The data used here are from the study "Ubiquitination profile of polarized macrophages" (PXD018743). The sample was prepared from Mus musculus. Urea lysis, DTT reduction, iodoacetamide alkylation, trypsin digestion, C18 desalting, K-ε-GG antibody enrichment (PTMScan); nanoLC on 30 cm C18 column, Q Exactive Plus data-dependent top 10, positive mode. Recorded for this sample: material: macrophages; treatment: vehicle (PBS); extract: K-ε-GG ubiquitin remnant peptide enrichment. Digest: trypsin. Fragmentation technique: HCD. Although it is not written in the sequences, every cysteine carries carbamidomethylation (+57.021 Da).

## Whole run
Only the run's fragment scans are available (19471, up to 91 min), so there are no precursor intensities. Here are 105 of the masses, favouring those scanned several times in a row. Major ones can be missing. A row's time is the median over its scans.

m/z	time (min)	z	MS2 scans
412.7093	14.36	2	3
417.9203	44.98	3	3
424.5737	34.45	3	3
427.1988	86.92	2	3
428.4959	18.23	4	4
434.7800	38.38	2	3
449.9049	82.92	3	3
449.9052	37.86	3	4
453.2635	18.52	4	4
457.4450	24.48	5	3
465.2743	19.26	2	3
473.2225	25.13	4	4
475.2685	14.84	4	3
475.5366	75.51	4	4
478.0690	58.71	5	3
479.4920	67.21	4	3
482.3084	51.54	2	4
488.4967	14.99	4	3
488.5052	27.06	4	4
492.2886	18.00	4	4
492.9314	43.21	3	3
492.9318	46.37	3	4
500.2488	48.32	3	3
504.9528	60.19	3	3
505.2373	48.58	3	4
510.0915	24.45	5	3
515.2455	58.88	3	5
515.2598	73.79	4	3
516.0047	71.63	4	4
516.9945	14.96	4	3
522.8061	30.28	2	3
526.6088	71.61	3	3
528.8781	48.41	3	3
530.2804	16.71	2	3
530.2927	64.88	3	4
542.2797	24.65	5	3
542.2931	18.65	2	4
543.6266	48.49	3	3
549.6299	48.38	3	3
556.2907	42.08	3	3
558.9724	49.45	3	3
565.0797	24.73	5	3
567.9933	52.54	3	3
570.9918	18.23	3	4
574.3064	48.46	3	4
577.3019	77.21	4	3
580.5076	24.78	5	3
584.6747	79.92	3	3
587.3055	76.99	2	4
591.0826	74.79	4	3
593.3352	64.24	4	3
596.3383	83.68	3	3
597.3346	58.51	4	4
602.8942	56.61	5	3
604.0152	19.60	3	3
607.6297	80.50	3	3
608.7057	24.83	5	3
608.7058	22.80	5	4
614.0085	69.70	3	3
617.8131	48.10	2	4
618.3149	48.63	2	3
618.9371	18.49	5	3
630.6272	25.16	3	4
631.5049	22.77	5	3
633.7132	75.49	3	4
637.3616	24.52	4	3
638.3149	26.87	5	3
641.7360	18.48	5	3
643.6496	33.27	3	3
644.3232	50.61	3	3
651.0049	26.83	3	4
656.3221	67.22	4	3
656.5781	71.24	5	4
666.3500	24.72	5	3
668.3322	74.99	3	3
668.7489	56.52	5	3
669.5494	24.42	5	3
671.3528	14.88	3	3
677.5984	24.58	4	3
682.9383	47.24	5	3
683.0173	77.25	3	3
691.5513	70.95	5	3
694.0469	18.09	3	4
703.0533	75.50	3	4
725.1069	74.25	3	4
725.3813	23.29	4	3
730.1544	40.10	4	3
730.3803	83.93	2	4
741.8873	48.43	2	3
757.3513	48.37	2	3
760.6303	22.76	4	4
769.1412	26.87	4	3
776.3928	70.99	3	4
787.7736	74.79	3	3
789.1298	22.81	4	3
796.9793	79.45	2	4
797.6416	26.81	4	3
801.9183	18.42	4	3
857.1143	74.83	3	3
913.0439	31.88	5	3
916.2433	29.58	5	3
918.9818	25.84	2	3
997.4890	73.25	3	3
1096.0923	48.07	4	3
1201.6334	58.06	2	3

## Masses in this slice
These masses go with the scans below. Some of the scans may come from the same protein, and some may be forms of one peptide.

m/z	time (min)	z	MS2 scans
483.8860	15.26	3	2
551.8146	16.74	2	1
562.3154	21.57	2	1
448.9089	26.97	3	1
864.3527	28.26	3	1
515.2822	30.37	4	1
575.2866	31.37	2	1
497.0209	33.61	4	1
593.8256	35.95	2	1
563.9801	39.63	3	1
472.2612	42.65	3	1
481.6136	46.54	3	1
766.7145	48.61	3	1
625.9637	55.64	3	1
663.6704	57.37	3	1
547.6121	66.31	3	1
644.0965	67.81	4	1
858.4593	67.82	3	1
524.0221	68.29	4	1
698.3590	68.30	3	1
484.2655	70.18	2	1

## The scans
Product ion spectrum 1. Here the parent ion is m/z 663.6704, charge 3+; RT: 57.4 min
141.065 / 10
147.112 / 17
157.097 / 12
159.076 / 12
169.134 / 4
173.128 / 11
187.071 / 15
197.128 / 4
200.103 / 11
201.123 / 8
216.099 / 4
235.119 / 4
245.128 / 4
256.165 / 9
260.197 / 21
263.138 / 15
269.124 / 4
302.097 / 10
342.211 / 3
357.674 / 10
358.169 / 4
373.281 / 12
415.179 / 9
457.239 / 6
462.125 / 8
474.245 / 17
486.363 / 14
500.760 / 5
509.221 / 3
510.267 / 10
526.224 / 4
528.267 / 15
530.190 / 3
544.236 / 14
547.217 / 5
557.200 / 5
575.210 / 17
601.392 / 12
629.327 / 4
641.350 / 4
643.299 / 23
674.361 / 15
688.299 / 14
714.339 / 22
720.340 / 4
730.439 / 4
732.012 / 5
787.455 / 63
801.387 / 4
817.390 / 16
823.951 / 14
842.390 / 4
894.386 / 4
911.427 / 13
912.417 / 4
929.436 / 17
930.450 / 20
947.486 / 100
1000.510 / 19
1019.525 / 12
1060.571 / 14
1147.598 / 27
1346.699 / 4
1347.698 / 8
Top candidate: no reliable match

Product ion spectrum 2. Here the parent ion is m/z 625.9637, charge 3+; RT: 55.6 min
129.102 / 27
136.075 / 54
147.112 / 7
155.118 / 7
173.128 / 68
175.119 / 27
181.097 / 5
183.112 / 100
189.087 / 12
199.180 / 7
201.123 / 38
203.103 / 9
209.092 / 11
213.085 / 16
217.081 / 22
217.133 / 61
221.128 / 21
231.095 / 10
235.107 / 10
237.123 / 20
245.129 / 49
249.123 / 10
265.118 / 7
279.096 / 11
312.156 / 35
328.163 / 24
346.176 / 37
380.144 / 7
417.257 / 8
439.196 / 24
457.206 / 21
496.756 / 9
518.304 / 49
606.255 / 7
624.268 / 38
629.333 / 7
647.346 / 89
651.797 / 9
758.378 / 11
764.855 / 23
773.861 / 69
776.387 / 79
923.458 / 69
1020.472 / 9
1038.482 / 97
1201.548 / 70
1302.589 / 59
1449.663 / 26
Top candidate: VTEPFTYDFEETK(gg)R
How sure: 99%
Next best: n/a
Protein: Interferon-activable protein 203 (Ifi203, O35368)
Marked peaks:
m/z 175.119: y(1) +R
m/z 417.257: y(2) +K(gg)
m/z 518.304: y(3) +T
m/z 647.346: y(4) +E
m/z 776.387: y(5) +E
m/z 923.458: y(6) +F
m/z 1038.482: y(7) +D
m/z 1201.548: y(8) +Y
m/z 1302.589: y(9) +T
m/z 651.797: y(9)++
m/z 1449.663: y(10) +F
m/z 773.861: y(11)++ +P
m/z 201.123: b(2) +VT
m/z 629.333: y(4)-H2O
m/z 758.378: y(5)-H2O
m/z 1020.472: y(7)-H2O
m/z 764.855: y(11)-H2O++
m/z 183.112: b(2)-H2O
m/z 312.156: b(3)-H2O
m/z 173.128: a(2)
m/z 203.103: int TE-CO
m/z 213.085: int TE-H2O
m/z 217.133: int PF-CO
m/z 221.128: int FT-CO
m/z 231.095: int TE
m/z 237.123: int TY-CO
m/z 245.129: int PF
m/z 249.123: int FT
m/z 265.118: int TY
m/z 279.096: int YD
m/z 328.163: int PFT-H2O
m/z 346.176: int PFT
m/z 380.144: int TYD
m/z 624.268: int PFTYD
m/z 136.075: Y immonium

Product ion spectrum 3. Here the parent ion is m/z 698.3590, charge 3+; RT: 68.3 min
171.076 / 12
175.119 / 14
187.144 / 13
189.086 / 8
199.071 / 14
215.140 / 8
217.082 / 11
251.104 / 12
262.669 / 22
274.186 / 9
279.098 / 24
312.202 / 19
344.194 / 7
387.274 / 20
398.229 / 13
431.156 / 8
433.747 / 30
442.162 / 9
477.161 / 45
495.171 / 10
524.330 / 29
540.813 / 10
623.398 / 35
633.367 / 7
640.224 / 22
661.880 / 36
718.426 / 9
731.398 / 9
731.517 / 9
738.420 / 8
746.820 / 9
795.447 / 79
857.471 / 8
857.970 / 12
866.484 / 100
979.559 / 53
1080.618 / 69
Top candidate: ESYDYLK(gg)TLAGDVHIVR
How sure: 99%
Next best: n/a
Protein: Vacuolar protein sorting-associated protein 29 (Vps29, Q9QZ88)
Marked peaks:
m/z 175.119: y(1) +R
m/z 274.186: y(2) +V
m/z 387.274: y(3) +I
m/z 524.330: y(4) +H
m/z 262.669: y(4)++
m/z 623.398: y(5) +V
m/z 312.202: y(5)++
m/z 738.420: y(6) +D
m/z 795.447: y(7) +G
m/z 398.229: y(7)++
m/z 866.484: y(8) +A
m/z 433.747: y(8)++
m/z 979.559: y(9) +L
m/z 1080.618: y(10) +T
m/z 540.813: y(10)++
m/z 661.880: y(11)++ +K(gg)
m/z 718.426: y(12)++ +L
m/z 857.471: y(14)++ +DY
m/z 217.082: b(2) +ES
m/z 495.171: b(4) +YD
m/z 199.071: b(2)-H2O
m/z 477.161: b(4)-H2O
m/z 640.224: b(5)-H2O
m/z 189.086: a(2)
m/z 187.144: int TL-CO
m/z 215.140: int TL
m/z 251.104: int SY
m/z 279.098: int YD
m/z 344.194: int K(gg)T
m/z 442.162: int YDY
m/z 857.970: y(14)++ M+1

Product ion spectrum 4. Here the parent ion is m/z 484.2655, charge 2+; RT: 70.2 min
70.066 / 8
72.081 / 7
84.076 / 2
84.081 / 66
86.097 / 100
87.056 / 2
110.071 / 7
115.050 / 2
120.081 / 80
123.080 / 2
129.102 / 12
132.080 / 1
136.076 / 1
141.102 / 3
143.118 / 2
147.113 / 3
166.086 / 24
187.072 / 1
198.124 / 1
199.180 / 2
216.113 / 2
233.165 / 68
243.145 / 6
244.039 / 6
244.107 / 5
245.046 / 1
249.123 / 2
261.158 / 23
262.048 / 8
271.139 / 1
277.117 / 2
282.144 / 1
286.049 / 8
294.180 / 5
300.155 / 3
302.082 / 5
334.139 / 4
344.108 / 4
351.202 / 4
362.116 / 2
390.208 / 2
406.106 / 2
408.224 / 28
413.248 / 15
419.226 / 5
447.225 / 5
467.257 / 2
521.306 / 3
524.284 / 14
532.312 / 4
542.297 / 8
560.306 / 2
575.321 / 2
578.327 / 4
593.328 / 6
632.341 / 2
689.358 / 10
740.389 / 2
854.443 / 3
Top candidate: LFEGLK(gg)F
How sure: 99%
Next best: n/a
Protein: Pescadillo homolog (Pes1, Q9EQ61)
Marked peaks:
m/z 166.086: y(1) +F
m/z 408.224: y(2) +K(gg)
m/z 521.306: y(3) +L
m/z 578.327: y(4) +G
m/z 854.443: y(6) +FE
m/z 261.158: b(2) +LF
m/z 390.208: b(3) +E
m/z 447.225: b(4) +G
m/z 560.306: b(5) +L
m/z 689.358: y(5)-H2O
m/z 243.145: b(2)-H2O
m/z 542.297: b(5)-H2O
m/z 233.165: a(2)
m/z 419.226: a(4)
m/z 532.312: a(5)
m/z 187.072: int EG
m/z 249.123: int FE-CO
m/z 277.117: int FE
m/z 282.144: int EGL-H2O
m/z 300.155: int EGL
m/z 334.139: int FEG
m/z 413.248: int GLK(gg)
m/z 86.097: L/I immonium
m/z 120.081: F immonium

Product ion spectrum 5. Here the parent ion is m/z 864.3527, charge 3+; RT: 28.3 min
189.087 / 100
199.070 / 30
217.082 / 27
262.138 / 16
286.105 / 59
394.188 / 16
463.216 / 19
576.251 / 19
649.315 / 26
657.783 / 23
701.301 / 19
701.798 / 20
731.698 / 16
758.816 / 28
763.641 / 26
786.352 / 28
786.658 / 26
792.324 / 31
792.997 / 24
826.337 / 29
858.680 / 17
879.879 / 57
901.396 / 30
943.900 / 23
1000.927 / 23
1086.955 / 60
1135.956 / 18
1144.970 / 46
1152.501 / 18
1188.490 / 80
Top candidate: DTSDGDNQK(gg)DSYSYDHSVSNDK
How sure: 99%
Next best: n/a
Protein: Cyclic AMP-dependent transcription factor ATF-6 alpha (Atf6, F6VAN0)
Marked peaks:
m/z 262.138: y(2) +DK
m/z 463.216: y(4) +SN
m/z 649.315: y(6) +SV
m/z 901.396: y(8) +DH
m/z 576.251: y(10)++ +SY
m/z 657.783: y(11)++ +Y
m/z 701.301: y(12)++ +S
m/z 758.816: y(13)++ +D
m/z 879.879: y(14)++ +K(gg)
m/z 943.900: y(15)++ +Q
m/z 1000.927: y(16)++ +N
m/z 1086.955: y(18)++ +GD
m/z 792.324: y(20)+++ +SD
m/z 217.082: b(2) +DT
m/z 1135.956: y(19)-NH3++
m/z 199.070: b(2)-H2O
m/z 286.105: b(3)-H2O
m/z 189.087: a(2)
m/z 858.680: precursor-NH3+++
m/z 701.798: y(12)++ M+1

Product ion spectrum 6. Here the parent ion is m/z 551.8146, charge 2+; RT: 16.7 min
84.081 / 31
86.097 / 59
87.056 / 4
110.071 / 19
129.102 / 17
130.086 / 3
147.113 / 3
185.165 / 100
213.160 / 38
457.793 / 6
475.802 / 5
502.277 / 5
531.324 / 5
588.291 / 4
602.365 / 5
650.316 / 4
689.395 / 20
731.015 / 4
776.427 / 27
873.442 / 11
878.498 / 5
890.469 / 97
Top candidate: VINSSAK(gg)AAK
How sure: 99%
Next best: n/a
Protein: GA-binding protein alpha chain (Gabpa, Q00422)
Marked peaks:
m/z 147.113: y(1) +K
m/z 531.324: y(4) +K(gg)AA
m/z 602.365: y(5) +A
m/z 689.395: y(6) +S
m/z 776.427: y(7) +S
m/z 890.469: y(8) +N
m/z 502.277: y(9)++ +I
m/z 213.160: b(2) +VI
m/z 129.102: y(1)-H2O
m/z 130.086: y(1)-NH3
m/z 873.442: y(8)-NH3
m/z 185.165: a(2)
m/z 84.081: K-NH3 immonium
m/z 86.097: L/I immonium
m/z 87.056: N immonium

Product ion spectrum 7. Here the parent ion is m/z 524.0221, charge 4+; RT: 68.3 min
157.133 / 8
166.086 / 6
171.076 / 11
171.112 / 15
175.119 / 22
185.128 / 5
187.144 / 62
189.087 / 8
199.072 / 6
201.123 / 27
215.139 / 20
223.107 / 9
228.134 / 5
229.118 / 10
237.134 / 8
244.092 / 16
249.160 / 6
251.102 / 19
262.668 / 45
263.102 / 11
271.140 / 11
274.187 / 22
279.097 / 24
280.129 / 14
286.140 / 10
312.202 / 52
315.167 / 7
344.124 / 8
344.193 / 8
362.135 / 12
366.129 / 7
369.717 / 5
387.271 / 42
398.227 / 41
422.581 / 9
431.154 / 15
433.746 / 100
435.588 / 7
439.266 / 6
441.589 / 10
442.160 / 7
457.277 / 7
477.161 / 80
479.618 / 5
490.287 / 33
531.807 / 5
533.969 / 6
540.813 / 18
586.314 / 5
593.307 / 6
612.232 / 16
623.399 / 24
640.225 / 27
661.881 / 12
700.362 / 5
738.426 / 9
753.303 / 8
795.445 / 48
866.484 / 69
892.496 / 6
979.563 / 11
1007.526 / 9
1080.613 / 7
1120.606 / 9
Same neutral mass as scan 3, at another charge and at about the same time. Recurring here: scan 3's y(7), y(7)++, y(8), y(8)++, y(9), y(10), y(10)++ and y(11)++.
Top candidate: ESYDYLK(gg)TLAGDVHIVR
How sure: 99%
Next best: n/a
Protein: Vacuolar protein sorting-associated protein 29 (Vps29, Q9QZ88)
Marked peaks:
m/z 175.119: y(1) +R
m/z 274.187: y(2) +V
m/z 387.271: y(3) +I
m/z 262.668: y(4)++ +H
m/z 623.399: y(5) +V
m/z 312.202: y(5)++
m/z 738.426: y(6) +D
m/z 369.717: y(6)++
m/z 795.445: y(7) +G
m/z 398.227: y(7)++
m/z 866.484: y(8) +A
m/z 433.746: y(8)++
m/z 979.563: y(9) +L
m/z 490.287: y(9)++
m/z 1080.613: y(10) +T
m/z 540.813: y(10)++
m/z 661.881: y(11)++ +K(gg)
m/z 441.589: y(11)+++
m/z 531.807: y(10)-H2O++
m/z 199.072: b(2)-H2O
m/z 362.135: b(3)-H2O
m/z 477.161: b(4)-H2O
m/z 640.225: b(5)-H2O
m/z 753.303: b(6)-H2O
m/z 189.087: a(2)
m/z 157.133: int LA-CO
m/z 185.128: int LA
m/z 187.144: int TL-CO
m/z 215.139: int TL
m/z 223.107: int SY-CO
m/z 237.134: int VH
m/z 244.092: int AGD
m/z 251.102: int SY
m/z 279.097: int YD
m/z 344.193: int K(gg)T
m/z 366.129: int SYD
m/z 439.266: int LK(gg)T-H2O
m/z 442.160: int YDY
m/z 457.277: int LK(gg)T

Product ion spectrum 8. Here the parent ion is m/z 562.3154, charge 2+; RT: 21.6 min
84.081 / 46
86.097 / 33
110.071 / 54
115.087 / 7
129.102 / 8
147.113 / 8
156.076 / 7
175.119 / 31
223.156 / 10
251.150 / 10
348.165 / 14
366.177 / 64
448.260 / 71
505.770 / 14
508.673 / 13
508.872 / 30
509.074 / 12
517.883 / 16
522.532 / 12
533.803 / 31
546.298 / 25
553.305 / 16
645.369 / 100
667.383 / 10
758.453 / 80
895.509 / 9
Top candidate: LDHIVK(gg)ER
How sure: 99%
Next best: n/a
Protein: Pescadillo homolog (Pes1, Q9EQ61)
Marked peaks:
m/z 175.119: y(1) +R
m/z 546.298: y(3) +K(gg)E
m/z 645.369: y(4) +V
m/z 758.453: y(5) +I
m/z 895.509: y(6) +H
m/z 448.260: y(6)++
m/z 505.770: y(7)++ +D
m/z 366.177: b(3) +LDH
m/z 348.165: b(3)-H2O
m/z 553.305: precursor-H2O++
m/z 223.156: int HI-CO
m/z 251.150: int HI
m/z 86.097: L/I immonium
m/z 110.071: H immonium

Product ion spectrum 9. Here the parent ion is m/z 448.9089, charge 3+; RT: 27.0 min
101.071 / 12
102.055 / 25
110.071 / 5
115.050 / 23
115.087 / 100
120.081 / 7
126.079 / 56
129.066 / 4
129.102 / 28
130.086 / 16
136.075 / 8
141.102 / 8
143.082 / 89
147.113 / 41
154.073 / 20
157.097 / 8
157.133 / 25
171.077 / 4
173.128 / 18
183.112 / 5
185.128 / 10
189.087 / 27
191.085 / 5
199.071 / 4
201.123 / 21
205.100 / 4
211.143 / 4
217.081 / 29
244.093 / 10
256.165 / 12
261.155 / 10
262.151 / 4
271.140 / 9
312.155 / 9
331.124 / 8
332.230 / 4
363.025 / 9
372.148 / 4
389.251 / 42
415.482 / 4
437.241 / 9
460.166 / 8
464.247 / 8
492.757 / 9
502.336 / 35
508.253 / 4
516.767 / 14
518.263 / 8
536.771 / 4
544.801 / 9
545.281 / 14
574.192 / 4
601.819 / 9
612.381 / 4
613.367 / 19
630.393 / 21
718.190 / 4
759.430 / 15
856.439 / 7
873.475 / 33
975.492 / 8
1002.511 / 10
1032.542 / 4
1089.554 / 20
Top candidate: AALSENEQLK(gg)K
How sure: 99%
Next best: n/a
Protein: Cyclic AMP-dependent transcription factor ATF-6 alpha (Atf6, F6VAN0)
Marked peaks:
m/z 147.113: y(1) +K
m/z 389.251: y(2) +K(gg)
m/z 502.336: y(3) +L
m/z 630.393: y(4) +Q
m/z 759.430: y(5) +E
m/z 873.475: y(6) +N
m/z 437.241: y(6)++
m/z 1002.511: y(7) +E
m/z 1089.554: y(8) +S
m/z 545.281: y(8)++
m/z 601.819: y(9)++ +L
m/z 143.082: b(2) +AA
m/z 256.165: b(3) +L
m/z 129.102: y(1)-H2O
m/z 130.086: y(1)-NH3
m/z 612.381: y(4)-H2O
m/z 613.367: y(4)-NH3
m/z 856.439: y(6)-NH3
m/z 492.757: y(7)-H2O++
m/z 536.771: y(8)-NH3++
m/z 115.087: a(2)
m/z 157.133: int AL-CO
m/z 173.128: int LS-CO
m/z 183.112: int LS-H2O
m/z 185.128: int AL
m/z 189.087: int SE-CO
m/z 199.071: int SE-H2O
m/z 201.123: int LS
m/z 217.081: int SE
m/z 244.093: int EN
m/z 331.124: int SEN
m/z 372.148: int NEQ
m/z 460.166: int SENE
m/z 101.071: Q immonium
m/z 102.055: E immonium

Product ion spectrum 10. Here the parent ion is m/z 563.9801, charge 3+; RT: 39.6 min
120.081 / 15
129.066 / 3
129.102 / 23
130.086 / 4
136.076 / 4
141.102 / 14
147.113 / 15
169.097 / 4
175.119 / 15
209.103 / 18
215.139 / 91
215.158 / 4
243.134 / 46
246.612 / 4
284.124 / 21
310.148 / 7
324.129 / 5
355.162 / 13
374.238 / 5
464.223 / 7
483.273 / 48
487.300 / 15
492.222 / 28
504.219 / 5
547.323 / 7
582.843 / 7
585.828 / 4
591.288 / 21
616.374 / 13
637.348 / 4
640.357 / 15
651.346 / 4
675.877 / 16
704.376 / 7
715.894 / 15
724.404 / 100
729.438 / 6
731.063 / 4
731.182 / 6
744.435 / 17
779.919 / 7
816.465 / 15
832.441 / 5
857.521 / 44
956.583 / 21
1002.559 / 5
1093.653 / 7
Top candidate: IEPADAHVLQK(gg)NLK
How sure: 99%
Next best: n/a
Protein: N-alpha-acetyltransferase 50 (Naa50, Q6PGB6)
Marked peaks:
m/z 147.113: y(1) +K
m/z 374.238: y(3) +NL
m/z 616.374: y(4) +K(gg)
m/z 744.435: y(5) +Q
m/z 857.521: y(6) +L
m/z 956.583: y(7) +V
m/z 1093.653: y(8) +H
m/z 547.323: y(8)++
m/z 582.843: y(9)++ +A
m/z 640.357: y(10)++ +D
m/z 675.877: y(11)++ +A
m/z 724.404: y(12)++ +P
m/z 483.273: y(12)+++
m/z 243.134: b(2) +IE
m/z 129.102: y(1)-H2O
m/z 130.086: y(1)-NH3
m/z 715.894: y(12)-NH3++
m/z 779.919: y(13)-H2O++
m/z 215.139: a(2)
m/z 141.102: int PA-CO
m/z 169.097: int PA
m/z 209.103: int AH
m/z 284.124: int PAD
m/z 324.129: int DAH
m/z 355.162: int PADA
m/z 492.222: int PADAH
m/z 591.288: int PADAHV

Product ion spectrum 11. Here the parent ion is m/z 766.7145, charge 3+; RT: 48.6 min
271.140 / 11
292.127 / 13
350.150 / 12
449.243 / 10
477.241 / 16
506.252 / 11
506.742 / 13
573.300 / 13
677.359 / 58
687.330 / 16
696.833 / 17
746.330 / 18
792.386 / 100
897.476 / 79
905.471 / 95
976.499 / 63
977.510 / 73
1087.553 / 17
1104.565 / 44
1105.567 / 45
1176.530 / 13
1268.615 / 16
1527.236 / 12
Top candidate: HSYMQVINEGK(gg)PLNPDSVR
How sure: 60%
Next best: n/a
Protein: Interferon-activable protein 203 (Ifi203, O35368), if the peptide is right
Marked peaks:
m/z 573.300: y(5)
m/z 897.476: y(8) +PLN
m/z 449.243: y(8)++
m/z 746.330: b(6)

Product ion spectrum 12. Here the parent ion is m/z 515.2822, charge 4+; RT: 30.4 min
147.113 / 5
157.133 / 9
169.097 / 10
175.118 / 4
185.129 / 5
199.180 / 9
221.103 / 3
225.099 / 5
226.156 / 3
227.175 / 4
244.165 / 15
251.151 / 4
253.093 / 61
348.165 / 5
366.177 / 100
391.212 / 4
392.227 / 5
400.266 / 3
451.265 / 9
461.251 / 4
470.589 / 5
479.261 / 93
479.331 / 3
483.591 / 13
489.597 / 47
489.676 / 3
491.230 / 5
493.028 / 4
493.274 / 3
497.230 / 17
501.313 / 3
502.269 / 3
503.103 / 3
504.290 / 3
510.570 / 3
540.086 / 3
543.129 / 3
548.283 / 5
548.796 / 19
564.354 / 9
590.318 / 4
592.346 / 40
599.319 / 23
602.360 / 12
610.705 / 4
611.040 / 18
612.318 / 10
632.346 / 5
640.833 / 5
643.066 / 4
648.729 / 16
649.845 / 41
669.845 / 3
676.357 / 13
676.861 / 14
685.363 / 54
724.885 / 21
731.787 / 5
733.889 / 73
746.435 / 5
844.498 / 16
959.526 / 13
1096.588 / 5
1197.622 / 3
Top candidate: DHLLLPATTHN(deam)K(gg)TTRPK
How sure: 90%
Next best: n/a
Protein: Cyclic AMP-dependent transcription factor ATF-6 alpha (Atf6, F6VAN0)
Marked peaks:
m/z 147.113: y(1) +K
m/z 244.165: y(2) +P
m/z 400.266: y(3) +R
m/z 501.313: y(4) +T
m/z 602.360: y(5) +T
m/z 844.498: y(6) +K(gg)
m/z 959.526: y(7) +N(deam)
m/z 1096.588: y(8) +H
m/z 548.796: y(8)++
m/z 1197.622: y(9) +T
m/z 599.319: y(9)++
m/z 649.845: y(10)++ +T
m/z 685.363: y(11)++ +A
m/z 733.889: y(12)++ +P
m/z 489.597: y(12)+++
m/z 253.093: b(2) +DH
m/z 366.177: b(3) +L
m/z 479.261: b(4) +L
m/z 592.346: b(5) +L
m/z 226.156: y(2)-H2O
m/z 590.318: y(9)-H2O++
m/z 640.833: y(10)-H2O++
m/z 676.357: y(11)-H2O++
m/z 724.885: y(12)-H2O++
m/z 348.165: b(3)-H2O
m/z 461.251: b(4)-H2O
m/z 225.099: a(2)
m/z 451.265: a(4)
m/z 564.354: a(5)
m/z 169.097: int PA
m/z 199.180: int LL-CO
m/z 227.175: int LL
m/z 251.151: int HL
m/z 676.861: y(11)-H2O++ M+1

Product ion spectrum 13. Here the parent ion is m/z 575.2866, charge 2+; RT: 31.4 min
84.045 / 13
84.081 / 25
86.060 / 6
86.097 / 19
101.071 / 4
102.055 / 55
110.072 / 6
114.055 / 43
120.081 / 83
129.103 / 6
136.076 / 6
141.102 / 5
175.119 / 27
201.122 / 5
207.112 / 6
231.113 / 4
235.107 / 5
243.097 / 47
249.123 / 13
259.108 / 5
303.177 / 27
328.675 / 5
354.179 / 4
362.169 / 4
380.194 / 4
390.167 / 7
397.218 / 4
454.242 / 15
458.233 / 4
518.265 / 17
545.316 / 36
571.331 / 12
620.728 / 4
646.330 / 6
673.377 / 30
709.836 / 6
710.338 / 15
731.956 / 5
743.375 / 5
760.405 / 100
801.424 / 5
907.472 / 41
Top candidate: (ac)-AEFSQK(gg)QR
How sure: 99%
Next best: n/a
Protein: Mitochondrial dynamics protein MID49 (Mief2, Q5NCS9)
Marked peaks:
m/z 175.119: y(1) +R
m/z 303.177: y(2) +Q
m/z 545.316: y(3) +K(gg)
m/z 673.377: y(4) +Q
m/z 760.405: y(5) +S
m/z 907.472: y(6) +F
m/z 454.242: y(6)++
m/z 114.055: b(1) +(ac)-A
m/z 243.097: b(2) +E
m/z 390.167: b(3) +F
m/z 328.675: y(4)-NH3++
m/z 743.375: y(5)-NH3
m/z 86.060: a(1)
m/z 362.169: a(3)
m/z 207.112: int FS-CO
m/z 235.107: int FS
m/z 458.233: int SQK(gg)
m/z 84.045: E-H2O immonium
m/z 101.071: Q immonium
m/z 102.055: E immonium
m/z 120.081: F immonium

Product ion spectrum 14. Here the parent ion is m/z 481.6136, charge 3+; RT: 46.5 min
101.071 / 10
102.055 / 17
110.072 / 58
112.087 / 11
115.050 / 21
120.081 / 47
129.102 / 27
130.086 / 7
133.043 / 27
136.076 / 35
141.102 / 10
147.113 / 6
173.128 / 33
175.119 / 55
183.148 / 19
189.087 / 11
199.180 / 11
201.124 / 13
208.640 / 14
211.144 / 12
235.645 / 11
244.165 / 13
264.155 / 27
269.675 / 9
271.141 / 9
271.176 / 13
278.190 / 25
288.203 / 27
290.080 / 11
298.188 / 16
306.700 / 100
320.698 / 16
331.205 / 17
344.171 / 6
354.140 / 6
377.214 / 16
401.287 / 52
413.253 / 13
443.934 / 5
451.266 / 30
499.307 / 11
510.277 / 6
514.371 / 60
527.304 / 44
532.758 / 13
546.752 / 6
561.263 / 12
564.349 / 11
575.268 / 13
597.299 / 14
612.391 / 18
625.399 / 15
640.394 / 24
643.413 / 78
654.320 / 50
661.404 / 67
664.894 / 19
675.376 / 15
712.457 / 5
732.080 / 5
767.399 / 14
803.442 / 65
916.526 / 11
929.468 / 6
Top candidate: RK(gg)QICELLLR
How sure: 99%
Next best: n/a
Protein: Poly [ADP-ribose] polymerase tankyrase-2 (Tnks2, Q3UES3)
Marked peaks:
m/z 175.119: y(1) +R
m/z 288.203: y(2) +L
m/z 401.287: y(3) +L
m/z 514.371: y(4) +L
m/z 643.413: y(5) +E
m/z 803.442: y(6) +C
m/z 916.526: y(7) +I
m/z 527.304: b(3) +RK(gg)Q
m/z 264.155: b(3)++
m/z 640.394: b(4) +I
m/z 320.698: b(4)++
m/z 929.468: b(6) +CE
m/z 271.176: y(2)-NH3
m/z 625.399: y(5)-H2O
m/z 510.277: b(3)-NH3
m/z 499.307: a(3)
m/z 612.391: a(4)
m/z 101.071: Q immonium
m/z 102.055: E immonium
m/z 112.087: R-NH3 immonium
m/z 133.043: C(cam) immonium

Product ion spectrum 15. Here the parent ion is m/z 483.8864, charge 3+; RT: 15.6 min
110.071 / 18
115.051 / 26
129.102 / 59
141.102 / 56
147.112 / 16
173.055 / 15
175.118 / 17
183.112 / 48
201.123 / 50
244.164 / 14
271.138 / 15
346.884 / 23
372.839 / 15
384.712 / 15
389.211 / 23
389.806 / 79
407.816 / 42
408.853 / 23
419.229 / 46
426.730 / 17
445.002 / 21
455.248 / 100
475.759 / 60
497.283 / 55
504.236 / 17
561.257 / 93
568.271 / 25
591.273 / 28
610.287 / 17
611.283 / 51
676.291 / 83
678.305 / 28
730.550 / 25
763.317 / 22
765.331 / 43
Top candidate: EVK(gg)DTSDGDNQK
How sure: 99%
Next best: n/a
Protein: Cyclic AMP-dependent transcription factor ATF-6 alpha (Atf6, F6VAN0)
Marked peaks:
m/z 147.112: y(1) +K
m/z 389.211: y(3) +NQ
m/z 504.236: y(4) +D
m/z 561.257: y(5) +G
m/z 676.291: y(6) +D
m/z 763.317: y(7) +S
m/z 129.102: y(1)-H2O
m/z 568.271: b(4)-H2O
m/z 201.123: a(2)

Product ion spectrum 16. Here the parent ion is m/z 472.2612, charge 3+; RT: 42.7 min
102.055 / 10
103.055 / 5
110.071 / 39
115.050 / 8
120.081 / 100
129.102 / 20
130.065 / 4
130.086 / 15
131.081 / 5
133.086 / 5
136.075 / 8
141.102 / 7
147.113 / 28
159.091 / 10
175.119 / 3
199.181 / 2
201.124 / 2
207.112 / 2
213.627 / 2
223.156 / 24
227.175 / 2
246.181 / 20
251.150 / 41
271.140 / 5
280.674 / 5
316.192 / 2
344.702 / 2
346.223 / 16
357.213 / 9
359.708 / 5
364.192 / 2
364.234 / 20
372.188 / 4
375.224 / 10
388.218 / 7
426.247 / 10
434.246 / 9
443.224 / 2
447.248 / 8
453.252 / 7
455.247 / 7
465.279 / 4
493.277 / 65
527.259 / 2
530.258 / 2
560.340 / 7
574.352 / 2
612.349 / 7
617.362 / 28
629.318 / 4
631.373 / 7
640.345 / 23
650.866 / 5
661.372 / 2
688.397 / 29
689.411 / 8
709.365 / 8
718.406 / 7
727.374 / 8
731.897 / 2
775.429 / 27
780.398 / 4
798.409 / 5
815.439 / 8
Top candidate: HLLEFSAK(gg)EVK
How sure: 99%
Next best: n/a
Protein: Cyclic AMP-dependent transcription factor ATF-6 alpha (Atf6, F6VAN0)
Marked peaks:
m/z 147.113: y(1) +K
m/z 246.181: y(2) +V
m/z 375.224: y(3) +E
m/z 617.362: y(4) +K(gg)
m/z 688.397: y(5) +A
m/z 344.702: y(5)++
m/z 775.429: y(6) +S
m/z 388.218: y(6)++
m/z 251.150: b(2) +HL
m/z 364.234: b(3) +L
m/z 493.277: b(4) +E
m/z 640.345: b(5) +F
m/z 727.374: b(6) +S
m/z 364.192: b(6)++
m/z 798.409: b(7) +A
m/z 129.102: y(1)-H2O
m/z 130.086: y(1)-NH3
m/z 357.213: y(3)-H2O
m/z 346.223: b(3)-H2O
m/z 709.365: b(6)-H2O
m/z 780.398: b(7)-H2O
m/z 223.156: a(2)
m/z 465.279: a(4)
m/z 612.349: a(5)
m/z 199.181: int LL-CO
m/z 227.175: int LL
m/z 372.188: int K(gg)E
m/z 443.224: int AK(gg)E
m/z 530.258: int SAK(gg)E
m/z 102.055: E immonium
m/z 110.071: H immonium
m/z 120.081: F immonium

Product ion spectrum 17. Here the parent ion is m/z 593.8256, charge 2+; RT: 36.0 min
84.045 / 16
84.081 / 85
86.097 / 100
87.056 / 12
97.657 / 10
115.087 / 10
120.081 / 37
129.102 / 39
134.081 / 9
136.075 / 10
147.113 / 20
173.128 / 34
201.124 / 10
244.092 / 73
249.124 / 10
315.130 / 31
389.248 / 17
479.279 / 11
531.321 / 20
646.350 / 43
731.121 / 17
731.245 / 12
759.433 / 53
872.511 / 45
Top candidate: GDAALLDAAK(gg)K
How sure: 99%
Next best: n/a
Protein: Poly [ADP-ribose] polymerase tankyrase-2 (Tnks2, Q3UES3) (or a close relative)
Marked peaks:
m/z 147.113: y(1) +K
m/z 389.248: y(2) +K(gg)
m/z 531.321: y(4) +AA
m/z 646.350: y(5) +D
m/z 759.433: y(6) +L
m/z 872.511: y(7) +L
m/z 244.092: b(3) +GDA
m/z 315.130: b(4) +A
m/z 129.102: y(1)-H2O
m/z 84.081: K-NH3 immonium
m/z 86.097: L/I immonium

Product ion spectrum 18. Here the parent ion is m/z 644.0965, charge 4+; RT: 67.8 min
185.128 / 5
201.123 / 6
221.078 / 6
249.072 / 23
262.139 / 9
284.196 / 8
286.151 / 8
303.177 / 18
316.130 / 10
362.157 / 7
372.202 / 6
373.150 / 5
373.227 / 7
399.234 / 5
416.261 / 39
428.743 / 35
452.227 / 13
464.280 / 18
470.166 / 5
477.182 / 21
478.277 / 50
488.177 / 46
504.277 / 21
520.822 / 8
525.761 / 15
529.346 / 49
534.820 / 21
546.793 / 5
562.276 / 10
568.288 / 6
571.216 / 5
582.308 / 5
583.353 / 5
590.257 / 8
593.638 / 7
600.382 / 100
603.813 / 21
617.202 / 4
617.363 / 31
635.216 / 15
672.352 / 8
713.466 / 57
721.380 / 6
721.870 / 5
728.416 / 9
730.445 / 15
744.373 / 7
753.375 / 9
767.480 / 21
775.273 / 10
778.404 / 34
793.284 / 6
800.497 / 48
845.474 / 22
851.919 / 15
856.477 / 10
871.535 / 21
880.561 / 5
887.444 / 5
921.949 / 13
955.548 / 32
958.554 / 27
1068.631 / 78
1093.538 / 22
Top candidate: IGLIHGHQVIPW(diox)GDM(ox)ASLALLQR
How sure: 85%
Next best: n/a
Protein: Vacuolar protein sorting-associated protein 29 (Vps29, Q9QZ88)
Marked peaks:
m/z 303.177: y(2) +QR
m/z 416.261: y(3) +L
m/z 529.346: y(4) +L
m/z 600.382: y(5) +A
m/z 713.466: y(6) +L
m/z 800.497: y(7) +S
m/z 871.535: y(8) +A
m/z 753.375: y(13)++
m/z 284.196: b(3) +IGL
m/z 728.416: b(7)
m/z 856.477: b(8) +Q
m/z 428.743: b(8)++
m/z 955.548: b(9) +V
m/z 478.277: b(9)++
m/z 1068.631: b(10) +I
m/z 534.820: b(10)++
m/z 778.404: b(14)++
m/z 851.919: b(15)++ +M(ox)
m/z 568.288: b(15)+++
m/z 887.444: b(16)++ +A
m/z 286.151: y(2)-NH3
m/z 399.234: y(3)-NH3
m/z 721.380: y(13)-CH4SO++
m/z 744.373: y(13)-H2O++
m/z 921.949: b(17)-H2O++
m/z 185.128: int LA
m/z 201.123: int SL
m/z 316.130: int PW(diox)
m/z 373.150: int PW(diox)G
m/z 488.177: int PW(diox)GD
m/z 635.216: int PW(diox)GDM(ox)

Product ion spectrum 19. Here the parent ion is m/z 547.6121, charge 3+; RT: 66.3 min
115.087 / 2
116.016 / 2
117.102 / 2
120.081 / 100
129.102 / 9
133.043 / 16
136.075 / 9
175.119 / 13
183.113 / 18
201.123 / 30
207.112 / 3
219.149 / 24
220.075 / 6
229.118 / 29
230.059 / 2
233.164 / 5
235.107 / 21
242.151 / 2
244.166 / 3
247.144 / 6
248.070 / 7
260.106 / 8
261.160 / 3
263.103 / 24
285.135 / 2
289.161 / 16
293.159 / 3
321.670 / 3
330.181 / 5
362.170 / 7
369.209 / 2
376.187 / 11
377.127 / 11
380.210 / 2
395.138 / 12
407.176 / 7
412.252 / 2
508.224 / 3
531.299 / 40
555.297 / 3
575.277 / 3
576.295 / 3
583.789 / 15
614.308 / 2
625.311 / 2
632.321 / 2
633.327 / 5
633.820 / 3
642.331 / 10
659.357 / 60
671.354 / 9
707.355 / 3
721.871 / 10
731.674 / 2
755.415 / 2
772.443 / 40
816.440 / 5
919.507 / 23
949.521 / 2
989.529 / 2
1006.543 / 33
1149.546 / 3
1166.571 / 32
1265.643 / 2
Top candidate: LDFVCSFLQK(gg)NR
How sure: 99%
Next best: n/a
Protein: Nuclear mitotic apparatus protein 1 (Numa1, E9Q7G0)
Marked peaks:
m/z 175.119: y(1) +R
m/z 289.161: y(2) +N
m/z 531.299: y(3) +K(gg)
m/z 659.357: y(4) +Q
m/z 330.181: y(4)++
m/z 772.443: y(5) +L
m/z 919.507: y(6) +F
m/z 1006.543: y(7) +S
m/z 1166.571: y(8) +C
m/z 583.789: y(8)++
m/z 1265.643: y(9) +V
m/z 633.327: y(9)++
m/z 229.118: b(2) +LD
m/z 376.187: b(3) +F
m/z 642.331: y(4)-NH3
m/z 321.670: y(4)-NH3++
m/z 755.415: y(5)-NH3
m/z 1149.546: y(8)-NH3
m/z 575.277: y(8)-NH3++
m/z 201.123: a(2)
m/z 207.112: int SF-CO
m/z 219.149: int FV-CO
m/z 220.075: int CS-CO
m/z 230.059: int CS-H2O
m/z 233.164: int FL-CO
m/z 235.107: int SF
m/z 242.151: int LQ
m/z 247.144: int FV
m/z 248.070: int CS
m/z 260.106: int VC
m/z 261.160: int FL
m/z 263.103: int DF
m/z 362.170: int DFV
m/z 377.127: int CSF-H2O
m/z 395.138: int CSF
m/z 407.176: int FVC
m/z 508.224: int CSFL
m/z 120.081: F immonium
m/z 133.043: C(cam) immonium

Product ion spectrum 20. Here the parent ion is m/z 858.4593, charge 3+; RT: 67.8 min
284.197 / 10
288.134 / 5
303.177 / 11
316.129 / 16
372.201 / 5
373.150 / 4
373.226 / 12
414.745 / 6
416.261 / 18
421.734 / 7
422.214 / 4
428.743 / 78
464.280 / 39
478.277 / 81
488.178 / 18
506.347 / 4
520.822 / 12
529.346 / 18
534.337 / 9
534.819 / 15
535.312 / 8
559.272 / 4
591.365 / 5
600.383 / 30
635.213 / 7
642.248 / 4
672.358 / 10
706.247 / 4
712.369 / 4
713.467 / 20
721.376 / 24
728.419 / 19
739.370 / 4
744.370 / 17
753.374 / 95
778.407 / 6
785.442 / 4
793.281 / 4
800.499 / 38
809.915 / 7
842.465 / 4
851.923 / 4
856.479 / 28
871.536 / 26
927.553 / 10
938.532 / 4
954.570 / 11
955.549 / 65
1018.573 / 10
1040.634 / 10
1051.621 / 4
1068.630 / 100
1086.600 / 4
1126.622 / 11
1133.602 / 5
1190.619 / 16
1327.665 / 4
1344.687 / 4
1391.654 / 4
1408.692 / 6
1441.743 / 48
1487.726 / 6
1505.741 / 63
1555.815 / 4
The same neutral mass as scan 18, at another charge and at about the same time. The peaks in common include scan 18's y(2), y(3), y(4), y(5), y(6), y(7), y(8) and y(13)++.
Top candidate: IGLIHGHQVIPW(diox)GDM(ox)ASLALLQR
How sure: 90%
Next best: n/a
Protein: Vacuolar protein sorting-associated protein 29 (Vps29, Q9QZ88)
Marked peaks:
m/z 303.177: y(2) +QR
m/z 416.261: y(3) +L
m/z 529.346: y(4) +L
m/z 600.383: y(5) +A
m/z 713.467: y(6) +L
m/z 800.499: y(7) +S
m/z 871.536: y(8) +A
m/z 1018.573: y(9) +M(ox)
m/z 1133.602: y(10) +D
m/z 1190.619: y(11) +G
m/z 1408.692: y(12) +W(diox)
m/z 1505.741: y(13) +P
m/z 753.374: y(13)++
m/z 809.915: y(14)++ +I
m/z 284.197: b(3) +IGL
m/z 534.337: b(5) +IH
m/z 591.365: b(6) +G
m/z 728.419: b(7) +H
m/z 856.479: b(8) +Q
m/z 428.743: b(8)++
m/z 955.549: b(9) +V
m/z 478.277: b(9)++
m/z 1068.630: b(10) +I
m/z 534.819: b(10)++
m/z 1555.815: b(14)
m/z 778.407: b(14)++
m/z 851.923: b(15)++ +M(ox)
m/z 954.570: y(9)-CH4SO
m/z 1126.622: y(11)-CH4SO
m/z 1344.687: y(12)-CH4SO
m/z 1391.654: y(12)-NH3
m/z 1441.743: y(13)-CH4SO
m/z 1487.726: y(13)-H2O
m/z 721.376: y(13)-CH4SO++
m/z 744.370: y(13)-H2O++
m/z 506.347: a(5)
m/z 927.553: a(9)
m/z 1040.634: a(10)
m/z 288.134: int PW(diox)-CO
m/z 316.129: int PW(diox)
m/z 373.150: int PW(diox)G
m/z 422.214: int GHQV
m/z 488.178: int PW(diox)GD
m/z 635.213: int PW(diox)GDM(ox)
m/z 706.247: int PW(diox)GDM(ox)A

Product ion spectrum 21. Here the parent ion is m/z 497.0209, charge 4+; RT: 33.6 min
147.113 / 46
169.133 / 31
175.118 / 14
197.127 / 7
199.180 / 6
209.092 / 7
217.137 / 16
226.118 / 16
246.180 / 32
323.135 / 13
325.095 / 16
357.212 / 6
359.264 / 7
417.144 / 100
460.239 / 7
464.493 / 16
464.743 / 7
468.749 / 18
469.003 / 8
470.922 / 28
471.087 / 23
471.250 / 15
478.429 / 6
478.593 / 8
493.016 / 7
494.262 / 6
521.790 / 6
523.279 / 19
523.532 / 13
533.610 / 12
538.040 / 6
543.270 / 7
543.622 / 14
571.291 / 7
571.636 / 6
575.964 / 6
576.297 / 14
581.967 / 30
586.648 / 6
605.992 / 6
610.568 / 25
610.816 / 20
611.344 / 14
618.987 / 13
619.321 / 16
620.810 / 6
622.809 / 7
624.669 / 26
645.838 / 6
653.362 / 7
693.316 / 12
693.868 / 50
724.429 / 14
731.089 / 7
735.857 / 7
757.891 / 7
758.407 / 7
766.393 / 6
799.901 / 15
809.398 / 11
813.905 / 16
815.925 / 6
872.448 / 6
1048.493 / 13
Top candidate: LKDNKPCYK(gg)LDHIVK
How sure: 95%
Next best: n/a
Protein: Pescadillo homolog (Pes1, Q9EQ61)
Marked peaks:
m/z 147.113: y(1) +K
m/z 246.180: y(2) +V
m/z 359.264: y(3) +I
m/z 611.344: y(5) +DH
m/z 724.429: y(6) +L
m/z 693.868: y(10)++
m/z 543.622: y(12)+++ +NK
m/z 872.448: y(13)++ +D
m/z 581.967: y(13)+++
m/z 624.669: y(14)+++ +K
m/z 468.749: y(14)++++
m/z 357.212: b(3) +LKD
m/z 471.250: b(4) +N
m/z 813.905: b(12)++
m/z 622.809: b(9)-NH3++
m/z 469.003: y(14)++++ M+1

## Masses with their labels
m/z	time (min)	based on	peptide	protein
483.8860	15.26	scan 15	EVK(gg)DTSDGDNQK	Atf6
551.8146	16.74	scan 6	VINSSAK(gg)AAK	Gabpa
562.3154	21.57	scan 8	LDHIVK(gg)ER	Pes1
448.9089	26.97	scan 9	AALSENEQLK(gg)K	Atf6
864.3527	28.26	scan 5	DTSDGDNQK(gg)DSYSYDHSVSNDK	Atf6
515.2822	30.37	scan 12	DHLLLPATTHN(deam)K(gg)TTRPK	Atf6
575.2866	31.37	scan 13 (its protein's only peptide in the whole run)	(ac)-AEFSQK(gg)QR	Mief2 (rests on one peptide)
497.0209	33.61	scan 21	LKDNKPCYK(gg)LDHIVK	Pes1
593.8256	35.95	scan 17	GDAALLDAAK(gg)K	Tnks2 (or a close relative)
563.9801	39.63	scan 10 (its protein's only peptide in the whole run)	IEPADAHVLQK(gg)NLK	Naa50 (rests on one peptide)
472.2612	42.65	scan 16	HLLEFSAK(gg)EVK	Atf6
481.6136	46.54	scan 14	RK(gg)QICELLLR	Tnks2
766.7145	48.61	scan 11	HSYMQVINEGK(gg)PLNPDSVR (uncertain)	Ifi203, if the peptide is right
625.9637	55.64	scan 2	VTEPFTYDFEETK(gg)R	Ifi203
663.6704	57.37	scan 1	unknown	-
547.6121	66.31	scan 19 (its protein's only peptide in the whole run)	LDFVCSFLQK(gg)NR	Numa1 (rests on one peptide)
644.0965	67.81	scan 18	IGLIHGHQVIPW(diox)GDM(ox)ASLALLQR	Vps29
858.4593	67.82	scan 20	IGLIHGHQVIPW(diox)GDM(ox)ASLALLQR	Vps29
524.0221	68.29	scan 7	ESYDYLK(gg)TLAGDVHIVR	Vps29
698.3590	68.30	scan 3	ESYDYLK(gg)TLAGDVHIVR	Vps29
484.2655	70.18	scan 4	LFEGLK(gg)F	Pes1

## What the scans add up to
- Scans 3, 7, 18 and 20: 2 peptides of Vacuolar protein sorting-associated protein 29 (Vps29, Q9QZ88). These scans cover residues 44-60 and 82-104 of its 182 residues.
- Scans 4, 8 and 21: 3 peptides of Pescadillo homolog (Pes1, Q9EQ61). These scans cover residues 107-123 and 325-331 of its 584 residues.
- Scans 5, 9, 12, 15 and 16: 5 peptides of Cyclic AMP-dependent transcription factor ATF-6 alpha (Atf6, F6VAN0). These scans cover residues 327-337, 404-436 and 560-576 of its 656 residues.
- Scans 14 and 17: 2 peptides of Poly [ADP-ribose] polymerase tankyrase-2 (Tnks2, Q3UES3). These scans cover residues 379-388 and 645-655 of its 1166 residues. 1 of the peptides could also come from a close relative.